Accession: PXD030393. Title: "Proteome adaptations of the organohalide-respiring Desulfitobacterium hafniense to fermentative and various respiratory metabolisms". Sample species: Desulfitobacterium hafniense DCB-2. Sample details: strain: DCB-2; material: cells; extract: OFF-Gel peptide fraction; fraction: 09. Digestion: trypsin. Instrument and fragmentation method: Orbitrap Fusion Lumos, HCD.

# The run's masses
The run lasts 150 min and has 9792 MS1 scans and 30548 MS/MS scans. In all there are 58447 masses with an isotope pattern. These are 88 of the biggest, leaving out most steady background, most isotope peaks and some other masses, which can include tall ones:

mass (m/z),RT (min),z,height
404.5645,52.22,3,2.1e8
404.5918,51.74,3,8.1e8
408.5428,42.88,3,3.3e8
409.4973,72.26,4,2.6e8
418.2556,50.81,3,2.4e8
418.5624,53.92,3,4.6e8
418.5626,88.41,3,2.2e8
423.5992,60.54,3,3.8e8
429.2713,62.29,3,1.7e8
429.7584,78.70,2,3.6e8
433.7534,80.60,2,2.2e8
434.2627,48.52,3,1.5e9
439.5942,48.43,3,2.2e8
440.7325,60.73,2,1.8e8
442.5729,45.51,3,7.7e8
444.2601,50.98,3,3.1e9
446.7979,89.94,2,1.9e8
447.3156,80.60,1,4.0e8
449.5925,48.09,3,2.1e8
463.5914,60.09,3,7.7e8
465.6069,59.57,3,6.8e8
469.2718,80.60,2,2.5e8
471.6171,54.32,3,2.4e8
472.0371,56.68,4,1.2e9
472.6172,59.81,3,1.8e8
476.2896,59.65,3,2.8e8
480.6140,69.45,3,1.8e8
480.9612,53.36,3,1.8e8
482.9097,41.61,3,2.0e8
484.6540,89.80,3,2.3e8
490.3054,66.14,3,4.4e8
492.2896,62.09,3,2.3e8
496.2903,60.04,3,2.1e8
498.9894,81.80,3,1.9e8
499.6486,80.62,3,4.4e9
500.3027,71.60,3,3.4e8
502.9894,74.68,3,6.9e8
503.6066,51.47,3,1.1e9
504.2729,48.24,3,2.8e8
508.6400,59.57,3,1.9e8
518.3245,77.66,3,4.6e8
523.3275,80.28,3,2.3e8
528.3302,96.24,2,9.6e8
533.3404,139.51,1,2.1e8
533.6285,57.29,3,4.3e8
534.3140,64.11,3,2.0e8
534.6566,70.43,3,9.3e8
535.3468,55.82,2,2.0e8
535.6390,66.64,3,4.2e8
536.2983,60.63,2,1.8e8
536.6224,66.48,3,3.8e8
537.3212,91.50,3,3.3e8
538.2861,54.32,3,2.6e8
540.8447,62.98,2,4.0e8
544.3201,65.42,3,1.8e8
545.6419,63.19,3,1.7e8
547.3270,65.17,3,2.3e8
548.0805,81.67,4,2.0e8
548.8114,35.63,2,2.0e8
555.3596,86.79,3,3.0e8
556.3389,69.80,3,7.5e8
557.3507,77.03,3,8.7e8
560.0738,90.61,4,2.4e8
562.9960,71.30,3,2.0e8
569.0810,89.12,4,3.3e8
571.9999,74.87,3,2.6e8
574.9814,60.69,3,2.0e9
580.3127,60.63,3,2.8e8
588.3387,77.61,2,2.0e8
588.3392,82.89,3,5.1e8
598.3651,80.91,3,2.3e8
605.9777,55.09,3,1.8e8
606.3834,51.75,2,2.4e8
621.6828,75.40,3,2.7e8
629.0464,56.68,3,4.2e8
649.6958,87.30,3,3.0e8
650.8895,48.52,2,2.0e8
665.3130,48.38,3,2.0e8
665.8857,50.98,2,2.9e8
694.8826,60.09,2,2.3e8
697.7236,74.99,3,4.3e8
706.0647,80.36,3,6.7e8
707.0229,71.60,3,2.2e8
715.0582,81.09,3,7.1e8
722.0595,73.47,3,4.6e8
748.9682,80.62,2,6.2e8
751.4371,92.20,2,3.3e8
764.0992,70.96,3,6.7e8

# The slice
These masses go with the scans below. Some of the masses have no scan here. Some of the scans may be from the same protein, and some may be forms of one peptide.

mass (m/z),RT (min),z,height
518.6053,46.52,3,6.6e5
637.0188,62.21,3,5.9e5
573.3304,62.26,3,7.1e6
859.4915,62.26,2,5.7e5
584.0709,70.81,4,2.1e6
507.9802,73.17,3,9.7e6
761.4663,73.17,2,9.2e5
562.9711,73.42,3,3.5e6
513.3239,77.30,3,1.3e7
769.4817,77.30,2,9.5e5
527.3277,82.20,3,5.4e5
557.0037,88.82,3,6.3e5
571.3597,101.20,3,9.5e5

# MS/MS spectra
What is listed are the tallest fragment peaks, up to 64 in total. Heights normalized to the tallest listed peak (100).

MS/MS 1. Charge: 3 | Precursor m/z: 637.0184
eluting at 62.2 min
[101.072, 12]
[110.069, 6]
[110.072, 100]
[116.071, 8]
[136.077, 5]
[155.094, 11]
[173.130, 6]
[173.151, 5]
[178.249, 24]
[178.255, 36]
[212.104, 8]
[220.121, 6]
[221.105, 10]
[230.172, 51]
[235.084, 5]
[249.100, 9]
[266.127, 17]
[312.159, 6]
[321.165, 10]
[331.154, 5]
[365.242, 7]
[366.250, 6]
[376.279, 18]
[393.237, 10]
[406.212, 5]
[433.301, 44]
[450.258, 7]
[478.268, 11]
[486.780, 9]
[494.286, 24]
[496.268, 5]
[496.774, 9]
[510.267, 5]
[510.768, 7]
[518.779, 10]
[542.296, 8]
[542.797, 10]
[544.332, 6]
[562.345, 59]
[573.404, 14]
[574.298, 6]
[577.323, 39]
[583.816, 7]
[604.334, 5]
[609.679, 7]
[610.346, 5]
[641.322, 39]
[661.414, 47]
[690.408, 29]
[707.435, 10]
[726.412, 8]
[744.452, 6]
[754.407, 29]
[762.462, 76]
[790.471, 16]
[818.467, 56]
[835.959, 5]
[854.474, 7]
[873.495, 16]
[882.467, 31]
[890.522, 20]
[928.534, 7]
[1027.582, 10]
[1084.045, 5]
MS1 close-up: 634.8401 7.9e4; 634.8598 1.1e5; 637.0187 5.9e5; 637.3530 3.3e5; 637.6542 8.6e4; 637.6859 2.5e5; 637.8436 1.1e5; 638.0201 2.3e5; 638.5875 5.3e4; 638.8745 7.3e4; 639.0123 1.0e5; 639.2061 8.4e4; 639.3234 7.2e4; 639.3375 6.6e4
Fragment matches:
- y1, 376.279
- y2, 433.301
- y3, 562.345
- y4, 661.414
- y5, 762.462
- y6, 890.522
- y7, 1027.582
- b1, 393.237
- b2, 494.286
- b3, 641.322
- b4, 754.407
- b5, 882.467
- b6^2+, 510.267
- b7^2+, 574.298
- y3-H2O, 544.332
- y5-H2O, 744.452
- y6-NH3, 873.495
- b3-CH4SO, 577.323
- b4-CH4SO, 690.408
- b5-CH4SO, 818.467
- a1, 365.242
- a4, 726.412
- a5, 854.474
- internal QH, 266.127
- immonium Q, 101.072
- immonium H, 110.072
- immonium Y, 136.077
- cleaved tag, 230.172
Suggested sequence: (tmt)-YTM(ox)IQHQTVEGK(tmt) 99%
From: Uncharacterized protein (Dhaf_1436, B8FNW5)

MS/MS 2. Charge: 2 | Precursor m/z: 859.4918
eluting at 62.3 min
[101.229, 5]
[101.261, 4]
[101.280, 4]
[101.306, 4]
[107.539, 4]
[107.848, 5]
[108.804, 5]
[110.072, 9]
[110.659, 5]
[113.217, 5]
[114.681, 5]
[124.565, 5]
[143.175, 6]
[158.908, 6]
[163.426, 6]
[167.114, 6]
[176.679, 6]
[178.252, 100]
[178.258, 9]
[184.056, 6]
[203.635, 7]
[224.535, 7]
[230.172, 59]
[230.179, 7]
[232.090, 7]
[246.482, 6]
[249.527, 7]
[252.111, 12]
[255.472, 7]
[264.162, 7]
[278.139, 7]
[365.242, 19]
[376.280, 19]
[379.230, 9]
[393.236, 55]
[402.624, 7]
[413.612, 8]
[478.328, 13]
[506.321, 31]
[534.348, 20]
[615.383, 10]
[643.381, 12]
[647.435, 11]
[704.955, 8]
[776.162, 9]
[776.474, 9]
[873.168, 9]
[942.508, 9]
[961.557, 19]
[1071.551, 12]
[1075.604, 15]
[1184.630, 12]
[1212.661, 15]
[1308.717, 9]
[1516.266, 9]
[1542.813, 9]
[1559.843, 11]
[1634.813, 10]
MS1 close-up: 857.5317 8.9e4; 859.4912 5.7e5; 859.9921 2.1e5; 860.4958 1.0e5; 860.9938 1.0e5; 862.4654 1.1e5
Fragment matches:
- y1, 376.280
- y3, 534.348
- y4, 647.435
- y5, 776.474
- y7, 961.557
- y8, 1075.604
- y9, 1212.661
- b1, 393.236
- b2, 506.321
- b3, 643.381
- b6, 942.508
- b7, 1071.551
- b8, 1184.630
- y10-NH3, 1308.717
- a1, 365.242
- a2, 478.328
- a3, 615.383
- internal HN, 252.111
- immonium H, 110.072
- cleaved tag, 230.172
Suggested sequence: (tmt)-YIHNGQEISAK(tmt) 99%
From: FAD dependent oxidoreductase (Dhaf_4237, B8FUH4)

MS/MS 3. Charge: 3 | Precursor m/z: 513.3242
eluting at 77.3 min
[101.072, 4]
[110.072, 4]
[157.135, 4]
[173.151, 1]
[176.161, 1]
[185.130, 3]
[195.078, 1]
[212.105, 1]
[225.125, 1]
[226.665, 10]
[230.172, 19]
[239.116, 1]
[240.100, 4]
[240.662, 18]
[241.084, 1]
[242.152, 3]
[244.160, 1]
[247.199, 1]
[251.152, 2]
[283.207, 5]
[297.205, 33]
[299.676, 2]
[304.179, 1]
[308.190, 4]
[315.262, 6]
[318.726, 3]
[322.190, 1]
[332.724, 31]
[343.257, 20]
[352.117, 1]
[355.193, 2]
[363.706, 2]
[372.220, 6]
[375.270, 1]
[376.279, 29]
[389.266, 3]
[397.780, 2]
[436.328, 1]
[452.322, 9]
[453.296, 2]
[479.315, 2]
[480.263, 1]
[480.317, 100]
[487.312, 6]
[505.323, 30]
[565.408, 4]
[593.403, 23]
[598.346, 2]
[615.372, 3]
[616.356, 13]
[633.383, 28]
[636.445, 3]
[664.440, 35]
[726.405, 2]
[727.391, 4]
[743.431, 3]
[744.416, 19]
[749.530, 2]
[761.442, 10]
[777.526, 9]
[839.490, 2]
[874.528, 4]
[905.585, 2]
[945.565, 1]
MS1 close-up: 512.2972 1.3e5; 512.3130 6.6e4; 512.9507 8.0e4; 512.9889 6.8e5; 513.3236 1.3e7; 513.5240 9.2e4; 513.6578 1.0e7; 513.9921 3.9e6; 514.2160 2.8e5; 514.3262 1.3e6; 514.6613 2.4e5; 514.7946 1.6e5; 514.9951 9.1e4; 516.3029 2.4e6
Fragment matches:
- y1, 376.279
- y2, 505.323
- y3, 633.383
- y4, 761.442
- y5, 874.528
- y6, 945.565
- b1, 343.257
- b2, 480.317
- b2^2+, 240.662
- b3, 593.403
- b3^2+, 297.205
- b4, 664.440
- b4^2+, 332.724
- b5, 777.526
- b5^2+, 389.266
- b6, 905.585
- b6^2+, 453.296
- y2-H2O, 487.312
- y2-H2O^2+, 244.160
- y3-H2O, 615.372
- y3-NH3, 616.356
- y3-H2O^2+, 308.190
- y4-H2O, 743.431
- y4-NH3, 744.416
- y4-H2O^2+, 372.220
- a1, 315.262
- a2, 452.322
- a3, 565.408
- a4, 636.445
- a5, 749.530
- internal LA-CO, 157.135
- internal LA, 185.130
- internal LQ, 242.152
- internal HL, 251.152
- internal HLA, 322.190
- immonium Q, 101.072
- immonium H, 110.072
- cleaved tag, 230.172
Suggested sequence: (tmt)-LHLALQQEK(tmt) 99%
From: Transcriptional regulator, PadR-like family (Dhaf_0838, B8FX15)

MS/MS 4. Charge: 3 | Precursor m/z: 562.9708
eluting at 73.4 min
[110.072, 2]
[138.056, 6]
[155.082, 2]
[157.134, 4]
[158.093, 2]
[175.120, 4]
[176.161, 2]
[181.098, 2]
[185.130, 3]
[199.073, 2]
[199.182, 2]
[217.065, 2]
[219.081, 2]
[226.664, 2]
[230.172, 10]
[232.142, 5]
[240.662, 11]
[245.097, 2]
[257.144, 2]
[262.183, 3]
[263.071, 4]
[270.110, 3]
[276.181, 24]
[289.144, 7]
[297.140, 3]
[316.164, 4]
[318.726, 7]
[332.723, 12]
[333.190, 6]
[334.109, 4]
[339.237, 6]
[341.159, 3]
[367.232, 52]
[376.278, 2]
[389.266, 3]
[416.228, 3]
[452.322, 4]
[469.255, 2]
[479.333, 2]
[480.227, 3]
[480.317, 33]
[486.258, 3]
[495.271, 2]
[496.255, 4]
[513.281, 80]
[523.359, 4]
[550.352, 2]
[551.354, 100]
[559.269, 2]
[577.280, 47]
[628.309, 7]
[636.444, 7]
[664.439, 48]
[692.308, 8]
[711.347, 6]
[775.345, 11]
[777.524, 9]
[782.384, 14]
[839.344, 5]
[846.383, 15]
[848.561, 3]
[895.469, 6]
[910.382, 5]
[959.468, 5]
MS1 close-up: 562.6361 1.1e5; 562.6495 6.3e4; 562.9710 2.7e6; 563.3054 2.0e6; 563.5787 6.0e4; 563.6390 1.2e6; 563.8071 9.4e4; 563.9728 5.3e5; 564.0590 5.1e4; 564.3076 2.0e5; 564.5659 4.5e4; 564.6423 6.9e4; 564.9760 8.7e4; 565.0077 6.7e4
Fragment matches:
- y1, 175.120
- y2, 232.142
- y3, 333.190
- y4, 480.227
- y5, 577.280
- y5^2+, 289.144
- y6, 692.308
- y7, 839.344
- y8, 910.382
- b1, 367.232
- b2, 480.317
- b2^2+, 240.662
- b3, 551.354
- b3^2+, 276.181
- b4, 664.439
- b4^2+, 332.723
- b5, 777.524
- b5^2+, 389.266
- b6, 848.561
- y1-NH3, 158.093
- y3-NH3, 316.164
- y4-CH4SO, 416.228
- y5-CH4SO, 513.281
- y5-H2O, 559.269
- y5-CH4SO^2+, 257.144
- y6-CH4SO, 628.309
- y7-CH4SO, 775.345
- y8-CH4SO, 846.383
- y9-CH4SO, 959.468
- a1, 339.237
- a2, 452.322
- a3, 523.359
- a4, 636.444
- internal IA-CO, 157.134
- internal IA, 185.130
- internal AM(ox), 219.081
- internal PM(ox), 245.097
- internal M(ox)D, 263.071
- internal AM(ox)D, 334.109
- immonium H, 110.072
- cleaved tag, 230.172
Suggested sequence: (tmt)-HIAILAM(ox)DPM(ox)TGR 99%
From: Peptidoglycan glycosyltransferase (Dhaf_2771, B8FX76)

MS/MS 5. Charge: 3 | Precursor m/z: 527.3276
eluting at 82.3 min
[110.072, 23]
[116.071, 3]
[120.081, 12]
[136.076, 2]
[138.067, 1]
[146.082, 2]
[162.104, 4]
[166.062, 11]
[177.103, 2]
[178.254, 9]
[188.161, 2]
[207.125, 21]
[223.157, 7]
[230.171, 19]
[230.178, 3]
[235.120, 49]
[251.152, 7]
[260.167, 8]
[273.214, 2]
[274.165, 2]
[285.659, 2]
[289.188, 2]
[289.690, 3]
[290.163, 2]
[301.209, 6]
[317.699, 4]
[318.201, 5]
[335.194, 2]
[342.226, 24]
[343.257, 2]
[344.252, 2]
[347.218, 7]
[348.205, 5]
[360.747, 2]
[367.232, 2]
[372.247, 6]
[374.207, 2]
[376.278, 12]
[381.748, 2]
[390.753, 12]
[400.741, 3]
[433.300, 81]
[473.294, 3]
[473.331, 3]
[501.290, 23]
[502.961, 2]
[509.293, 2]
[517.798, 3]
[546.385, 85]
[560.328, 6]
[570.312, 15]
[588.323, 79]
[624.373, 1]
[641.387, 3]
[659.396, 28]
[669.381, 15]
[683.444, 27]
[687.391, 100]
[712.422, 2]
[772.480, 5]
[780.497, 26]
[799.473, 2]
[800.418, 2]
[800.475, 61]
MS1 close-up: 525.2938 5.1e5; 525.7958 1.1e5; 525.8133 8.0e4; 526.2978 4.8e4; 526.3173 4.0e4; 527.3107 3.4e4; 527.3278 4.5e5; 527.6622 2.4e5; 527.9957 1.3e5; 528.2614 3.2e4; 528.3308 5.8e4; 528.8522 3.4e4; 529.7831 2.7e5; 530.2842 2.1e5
Fragment matches:
- y1, 376.278
- y2, 433.300
- y3, 546.385
- y4, 683.444
- y4^2+, 342.226
- y5, 780.497
- y5^2+, 390.753
- b1, 301.209
- b2, 372.247
- b3, 501.290
- b4, 588.323
- b5, 687.391
- b6, 800.475
- b8^2+, 517.798
- b4-H2O, 570.312
- b5-H2O, 669.381
- a1, 273.214
- a2, 344.252
- a3, 473.294
- a4, 560.328
- a5, 659.396
- a6, 772.480
- internal PH-CO, 207.125
- internal HL-CO, 223.157
- internal PH, 235.120
- internal HL, 251.152
- internal LPH, 348.205
- immonium H, 110.072
- cleaved tag, 230.171
Suggested sequence: (tmt)-AAESVLPHLGK(tmt) 99%
From: GAF modulated sigma54 specific transcriptional regulator, Fis family (Dhaf_0515, B8FUT6)

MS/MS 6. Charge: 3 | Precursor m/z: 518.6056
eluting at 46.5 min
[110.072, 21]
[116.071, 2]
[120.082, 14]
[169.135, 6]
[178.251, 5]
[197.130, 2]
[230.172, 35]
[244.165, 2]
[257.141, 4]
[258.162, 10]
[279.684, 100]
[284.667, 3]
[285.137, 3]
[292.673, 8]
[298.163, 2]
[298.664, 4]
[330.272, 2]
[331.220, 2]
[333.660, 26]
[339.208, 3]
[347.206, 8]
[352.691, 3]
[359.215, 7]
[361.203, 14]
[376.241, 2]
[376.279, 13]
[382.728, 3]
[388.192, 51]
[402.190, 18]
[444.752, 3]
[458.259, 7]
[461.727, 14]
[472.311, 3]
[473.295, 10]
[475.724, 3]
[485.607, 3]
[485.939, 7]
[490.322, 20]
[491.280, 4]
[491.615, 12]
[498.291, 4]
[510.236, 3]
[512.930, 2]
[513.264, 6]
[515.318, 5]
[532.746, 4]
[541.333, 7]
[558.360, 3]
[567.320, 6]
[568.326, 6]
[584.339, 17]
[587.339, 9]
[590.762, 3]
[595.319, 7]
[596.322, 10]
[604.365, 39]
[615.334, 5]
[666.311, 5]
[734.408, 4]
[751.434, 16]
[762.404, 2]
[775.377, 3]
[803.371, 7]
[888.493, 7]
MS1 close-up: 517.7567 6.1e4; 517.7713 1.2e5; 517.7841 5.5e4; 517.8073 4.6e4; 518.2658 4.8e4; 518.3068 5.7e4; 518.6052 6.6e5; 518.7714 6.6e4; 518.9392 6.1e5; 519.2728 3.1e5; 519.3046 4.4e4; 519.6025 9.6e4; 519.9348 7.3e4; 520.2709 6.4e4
Fragment matches:
- y1, 376.279
- y2, 490.322
- y3, 604.365
- y4, 751.434
- y5, 888.493
- y5^2+, 444.752
- b1, 359.215
- b2, 515.318
- b2^2+, 258.162
- b3, 666.311
- b3^2+, 333.660
- b4, 803.371
- b4^2+, 402.190
- b5^2+, 475.724
- b6^2+, 532.746
- y2-H2O, 472.311
- y2-NH3, 473.295
- y3-NH3, 587.339
- y4-NH3, 734.408
- b2-NH3, 498.291
- a1, 331.220
- a4, 775.377
- parent-NH3^3+, 512.930
- immonium H, 110.072
- immonium F, 120.082
- cleaved tag, 230.172
Suggested sequence: (tmt)-ERC(triox)HFNNK(tmt) 90%
From: Global transcriptional regulator CodY (codY, B8FRG7)

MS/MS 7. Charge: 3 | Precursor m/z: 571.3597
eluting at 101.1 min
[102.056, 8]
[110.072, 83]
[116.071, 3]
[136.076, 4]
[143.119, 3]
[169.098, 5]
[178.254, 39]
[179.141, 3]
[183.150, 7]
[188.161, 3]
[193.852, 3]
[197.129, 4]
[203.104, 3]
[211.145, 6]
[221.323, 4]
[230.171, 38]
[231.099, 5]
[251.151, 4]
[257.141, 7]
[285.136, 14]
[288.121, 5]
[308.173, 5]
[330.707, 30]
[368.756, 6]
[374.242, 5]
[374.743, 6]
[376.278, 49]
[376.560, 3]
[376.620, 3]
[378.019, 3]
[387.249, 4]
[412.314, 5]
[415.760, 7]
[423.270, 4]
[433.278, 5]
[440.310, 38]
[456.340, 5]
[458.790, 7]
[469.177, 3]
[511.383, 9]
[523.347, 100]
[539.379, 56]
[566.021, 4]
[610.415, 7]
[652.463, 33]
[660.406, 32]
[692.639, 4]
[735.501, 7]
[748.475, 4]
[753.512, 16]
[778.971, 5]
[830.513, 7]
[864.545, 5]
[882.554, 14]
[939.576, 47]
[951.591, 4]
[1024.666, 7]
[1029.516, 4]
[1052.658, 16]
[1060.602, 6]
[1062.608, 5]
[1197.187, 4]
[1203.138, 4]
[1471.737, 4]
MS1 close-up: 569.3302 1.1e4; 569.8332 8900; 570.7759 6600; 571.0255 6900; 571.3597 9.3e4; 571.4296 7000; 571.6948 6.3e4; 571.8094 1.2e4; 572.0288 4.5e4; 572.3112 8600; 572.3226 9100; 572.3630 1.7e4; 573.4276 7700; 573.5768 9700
Fragment matches:
- y1, 376.278
- y2, 523.347
- y3, 660.406
- y3^2+, 330.707
- y4^2+, 387.249
- y5, 830.513
- y5^2+, 415.760
- y7, 1060.602
- b2, 440.310
- b3, 539.379
- b4, 652.463
- b5, 753.512
- b6, 882.554
- b7, 939.576
- b8, 1052.658
- b5-H2O, 735.501
- b6-H2O, 864.545
- a2, 412.314
- a3, 511.383
- a8, 1024.666
- internal TE-CO, 203.104
- internal TE, 231.099
- internal LH, 251.151
- internal HF-CO, 257.141
- internal HF, 285.136
- internal TEG, 288.121
- internal GLH, 308.173
- immonium E, 102.056
- immonium H, 110.072
- cleaved tag, 230.171
Suggested sequence: (tmt)-PIVLTEGLHFK(tmt) 99%
From: Band 7 protein (Dhaf_0815, B8FWZ2)

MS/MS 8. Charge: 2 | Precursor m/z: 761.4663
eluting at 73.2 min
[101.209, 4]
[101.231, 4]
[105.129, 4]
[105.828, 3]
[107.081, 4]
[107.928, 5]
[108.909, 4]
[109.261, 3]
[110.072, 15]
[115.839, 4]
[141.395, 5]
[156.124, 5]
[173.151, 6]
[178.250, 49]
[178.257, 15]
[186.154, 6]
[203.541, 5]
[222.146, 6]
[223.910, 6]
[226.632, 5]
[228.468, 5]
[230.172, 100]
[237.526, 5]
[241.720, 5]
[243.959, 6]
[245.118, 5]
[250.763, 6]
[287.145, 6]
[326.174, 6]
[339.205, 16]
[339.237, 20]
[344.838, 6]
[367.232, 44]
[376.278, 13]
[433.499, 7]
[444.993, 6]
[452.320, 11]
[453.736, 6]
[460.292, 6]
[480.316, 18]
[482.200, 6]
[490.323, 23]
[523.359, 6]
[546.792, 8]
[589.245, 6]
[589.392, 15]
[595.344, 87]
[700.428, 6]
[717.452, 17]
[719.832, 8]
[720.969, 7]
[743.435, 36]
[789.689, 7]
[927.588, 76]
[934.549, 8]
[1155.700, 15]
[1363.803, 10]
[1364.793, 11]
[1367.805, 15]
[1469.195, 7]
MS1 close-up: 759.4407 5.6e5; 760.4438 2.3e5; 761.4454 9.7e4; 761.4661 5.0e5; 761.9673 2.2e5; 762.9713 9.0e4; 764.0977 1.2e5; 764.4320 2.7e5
Fragment matches:
- y1, 376.278
- y2, 490.323
- y3, 589.392
- y4, 717.452
- y6, 927.588
- y8, 1155.700
- b1, 367.232
- b2, 480.316
- b3, 595.344
- y4-NH3, 700.428
- a1, 339.237
- a2, 452.320
- internal LDP, 326.174
- internal PIQ, 339.205
- immonium H, 110.072
- cleaved tag, 230.172
Suggested sequence: (tmt)-HLDPIQVNK(tmt) 99%
From: Band 7 protein (Dhaf_0815, B8FWZ2)

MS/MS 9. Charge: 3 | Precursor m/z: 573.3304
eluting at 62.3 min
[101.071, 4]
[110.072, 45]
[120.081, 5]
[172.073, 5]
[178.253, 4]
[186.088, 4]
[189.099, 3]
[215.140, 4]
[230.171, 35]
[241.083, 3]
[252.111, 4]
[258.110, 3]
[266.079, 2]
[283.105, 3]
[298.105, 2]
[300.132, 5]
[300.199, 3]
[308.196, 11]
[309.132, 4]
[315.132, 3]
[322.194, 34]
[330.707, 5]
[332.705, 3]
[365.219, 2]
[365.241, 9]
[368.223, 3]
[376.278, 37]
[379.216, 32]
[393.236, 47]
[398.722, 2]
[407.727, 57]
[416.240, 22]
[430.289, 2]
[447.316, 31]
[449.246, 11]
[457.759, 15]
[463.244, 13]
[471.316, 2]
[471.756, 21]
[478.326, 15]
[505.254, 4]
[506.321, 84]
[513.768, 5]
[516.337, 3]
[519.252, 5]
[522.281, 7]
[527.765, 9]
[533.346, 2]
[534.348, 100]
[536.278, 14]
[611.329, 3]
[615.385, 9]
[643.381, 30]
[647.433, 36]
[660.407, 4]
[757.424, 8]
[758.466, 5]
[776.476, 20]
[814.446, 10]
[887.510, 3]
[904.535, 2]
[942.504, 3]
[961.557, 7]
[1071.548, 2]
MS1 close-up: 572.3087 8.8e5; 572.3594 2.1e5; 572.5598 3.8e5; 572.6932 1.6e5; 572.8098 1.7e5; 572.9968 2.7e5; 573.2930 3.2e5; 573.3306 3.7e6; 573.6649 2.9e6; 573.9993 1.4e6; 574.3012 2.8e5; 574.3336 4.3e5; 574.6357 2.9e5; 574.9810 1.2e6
Same neutral mass as scan 2, at another charge and at about the same time. Recurring here: scan 2's b3, b6, b7, y1, y3, y4, y5 and y7.
Fragment matches:
- y1, 376.278
- y2, 447.316
- y3, 534.348
- y4, 647.433
- y5, 776.476
- y6, 904.535
- y7, 961.557
- b1, 393.236
- b2, 506.321
- b3, 643.381
- b3^2+, 322.194
- b4, 757.424
- b4^2+, 379.216
- b5, 814.446
- b5^2+, 407.727
- b6, 942.504
- b6^2+, 471.756
- b7, 1071.548
- b7^2+, 536.278
- y2-NH3, 430.289
- y3-H2O, 516.337
- y5-H2O, 758.466
- y6-NH3, 887.510
- b5-H2O^2+, 398.722
- b6-NH3^2+, 463.244
- b7-NH3^2+, 527.765
- a1, 365.241
- a2, 478.326
- a3, 615.385
- internal NG, 172.073
- internal GQ, 186.088
- internal HN, 252.111
- internal QE, 258.110
- internal NGQ, 300.132
- internal HNG, 309.132
- internal GQE, 315.132
- immonium Q, 101.071
- immonium H, 110.072
- cleaved tag, 230.171
Suggested sequence: (tmt)-YIHNGQEISAK(tmt) 99%
From: FAD dependent oxidoreductase (Dhaf_4237, B8FUH4)

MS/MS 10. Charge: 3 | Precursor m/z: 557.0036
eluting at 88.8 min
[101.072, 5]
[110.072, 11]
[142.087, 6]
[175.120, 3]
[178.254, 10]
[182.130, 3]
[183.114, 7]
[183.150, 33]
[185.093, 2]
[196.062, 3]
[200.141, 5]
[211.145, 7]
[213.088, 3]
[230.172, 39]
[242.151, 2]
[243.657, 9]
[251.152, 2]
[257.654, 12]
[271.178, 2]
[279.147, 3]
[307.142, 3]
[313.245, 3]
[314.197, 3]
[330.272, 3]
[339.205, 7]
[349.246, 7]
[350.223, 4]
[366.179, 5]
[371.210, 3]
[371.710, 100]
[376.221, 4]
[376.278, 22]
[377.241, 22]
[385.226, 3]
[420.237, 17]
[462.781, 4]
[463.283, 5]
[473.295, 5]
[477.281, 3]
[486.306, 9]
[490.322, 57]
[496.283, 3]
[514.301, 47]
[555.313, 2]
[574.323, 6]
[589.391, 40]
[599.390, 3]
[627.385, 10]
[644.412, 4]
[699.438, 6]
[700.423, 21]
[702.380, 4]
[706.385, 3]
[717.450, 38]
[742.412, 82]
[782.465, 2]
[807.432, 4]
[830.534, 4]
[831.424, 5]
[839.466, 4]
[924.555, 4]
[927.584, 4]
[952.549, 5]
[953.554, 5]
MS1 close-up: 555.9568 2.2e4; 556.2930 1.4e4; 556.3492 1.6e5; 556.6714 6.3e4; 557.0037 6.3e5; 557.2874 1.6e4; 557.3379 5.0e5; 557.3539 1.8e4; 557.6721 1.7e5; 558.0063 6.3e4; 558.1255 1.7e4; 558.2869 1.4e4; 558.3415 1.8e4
Against scan 8, the neutral mass is about 147.07 Da heavier. Recurring here: that scan's y1, y2, y3, y4 and y6. Moved by the same mass: scan 8's b1 to 514.301 (b2 here), b2 to 627.385 (b3 here), b3 to 742.412 (b4 here).
Fragment matches:
- y1, 376.278
- y2, 490.322
- y3, 589.391
- y4, 717.450
- y5, 830.534
- y6, 927.584
- b1, 377.241
- b2, 514.301
- b2^2+, 257.654
- b3, 627.385
- b3^2+, 314.197
- b4, 742.412
- b4^2+, 371.710
- b5, 839.466
- b5^2+, 420.237
- b6, 952.549
- y2-NH3, 473.295
- y4-H2O, 699.438
- y4-NH3, 700.423
- a1, 349.246
- a2, 486.306
- a3, 599.390
- a6, 924.555
- internal PI-CO, 183.150
- internal DP-CO, 185.093
- internal PI, 211.145
- internal DP, 213.088
- internal IQ, 242.151
- internal HL, 251.152
- internal PIQ, 339.205
- internal HLD, 366.179
- immonium Q, 101.072
- immonium H, 110.072
- cleaved tag, 230.172
- b6 M+1, 953.554
Suggested sequence: (tmt)-FHLDPIQVNK(tmt) 99%
From: Band 7 protein (Dhaf_0815, B8FWZ2)

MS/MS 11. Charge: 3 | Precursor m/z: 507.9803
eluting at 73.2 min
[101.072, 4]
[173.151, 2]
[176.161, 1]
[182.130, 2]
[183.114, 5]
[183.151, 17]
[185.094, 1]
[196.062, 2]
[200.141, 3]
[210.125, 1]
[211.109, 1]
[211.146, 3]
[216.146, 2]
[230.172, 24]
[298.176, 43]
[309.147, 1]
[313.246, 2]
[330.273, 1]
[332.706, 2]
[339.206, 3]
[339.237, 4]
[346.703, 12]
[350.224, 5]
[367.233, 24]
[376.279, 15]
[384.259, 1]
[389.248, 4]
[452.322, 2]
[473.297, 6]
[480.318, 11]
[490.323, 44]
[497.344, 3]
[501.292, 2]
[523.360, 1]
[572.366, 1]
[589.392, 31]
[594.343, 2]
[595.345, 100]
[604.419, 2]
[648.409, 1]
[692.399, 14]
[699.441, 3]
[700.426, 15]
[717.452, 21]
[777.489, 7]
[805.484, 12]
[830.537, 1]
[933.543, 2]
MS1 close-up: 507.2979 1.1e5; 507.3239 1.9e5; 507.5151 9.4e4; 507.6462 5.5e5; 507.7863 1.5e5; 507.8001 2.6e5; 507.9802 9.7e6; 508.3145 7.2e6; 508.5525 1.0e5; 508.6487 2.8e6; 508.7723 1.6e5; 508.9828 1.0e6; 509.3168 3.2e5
Same neutral mass as scan 8, at another charge and at about the same time. The peaks in common include that scan's b1, b2, b3, y1, y2, y3 and y4.
Fragment matches:
- y1, 376.279
- y2, 490.323
- y3, 589.392
- y4, 717.452
- y5, 830.537
- b1, 367.233
- b2, 480.318
- b3, 595.345
- b3^2+, 298.176
- b4, 692.399
- b4^2+, 346.703
- b5, 805.484
- b6, 933.543
- y2-NH3, 473.297
- y3-NH3, 572.366
- y4-H2O, 699.441
- y4-NH3, 700.426
- a1, 339.237
- a2, 452.322
- a5, 777.489
- internal PI-CO, 183.151
- internal PI, 211.146
- internal PIQ, 339.206
- immonium Q, 101.072
- cleaved tag, 230.172
Suggested sequence: (tmt)-HLDPIQVNK(tmt) 99%
From: Band 7 protein (Dhaf_0815, B8FWZ2)

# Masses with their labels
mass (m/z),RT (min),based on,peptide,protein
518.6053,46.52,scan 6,(tmt)-ERC(triox)HFNNK(tmt),codY
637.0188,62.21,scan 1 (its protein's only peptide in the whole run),(tmt)-YTM(ox)IQHQTVEGK(tmt),Uncharacterized protein (B8FNW5) (rests on one peptide)
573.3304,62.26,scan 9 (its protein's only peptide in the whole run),(tmt)-YIHNGQEISAK(tmt),FAD dependent oxidoreductase (B8FUH4) (rests on one peptide)
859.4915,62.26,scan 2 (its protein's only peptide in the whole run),(tmt)-YIHNGQEISAK(tmt),FAD dependent oxidoreductase (B8FUH4) (rests on one peptide)
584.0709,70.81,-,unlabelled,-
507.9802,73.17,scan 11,(tmt)-HLDPIQVNK(tmt),Band 7 protein (B8FWZ2)
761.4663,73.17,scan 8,(tmt)-HLDPIQVNK(tmt),Band 7 protein (B8FWZ2)
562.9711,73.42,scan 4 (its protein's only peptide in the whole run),(tmt)-HIAILAM(ox)DPM(ox)TGR,Peptidoglycan glycosyltransferase (B8FX76) (rests on one peptide)
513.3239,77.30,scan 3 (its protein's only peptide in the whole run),(tmt)-LHLALQQEK(tmt),"Transcriptional regulator, PadR-like family (B8FX15) (rests on one peptide)"
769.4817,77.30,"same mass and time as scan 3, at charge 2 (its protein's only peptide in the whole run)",(tmt)-LHLALQQEK(tmt),"Transcriptional regulator, PadR-like family (B8FX15) (rests on one peptide)"
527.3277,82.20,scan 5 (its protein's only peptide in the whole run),(tmt)-AAESVLPHLGK(tmt),"GAF modulated sigma54 specific transcriptional regulator, Fis family (B8FUT6) (rests on one peptide)"
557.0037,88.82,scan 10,(tmt)-FHLDPIQVNK(tmt),Band 7 protein (B8FWZ2)
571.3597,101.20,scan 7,(tmt)-PIVLTEGLHFK(tmt),Band 7 protein (B8FWZ2)

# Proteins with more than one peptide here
- Scans 7, 8, 10 and 11: 3 peptides of Band 7 protein (Dhaf_0815, B8FWZ2). These scans cover residues 56-66 and 105-114 of its 278 residues.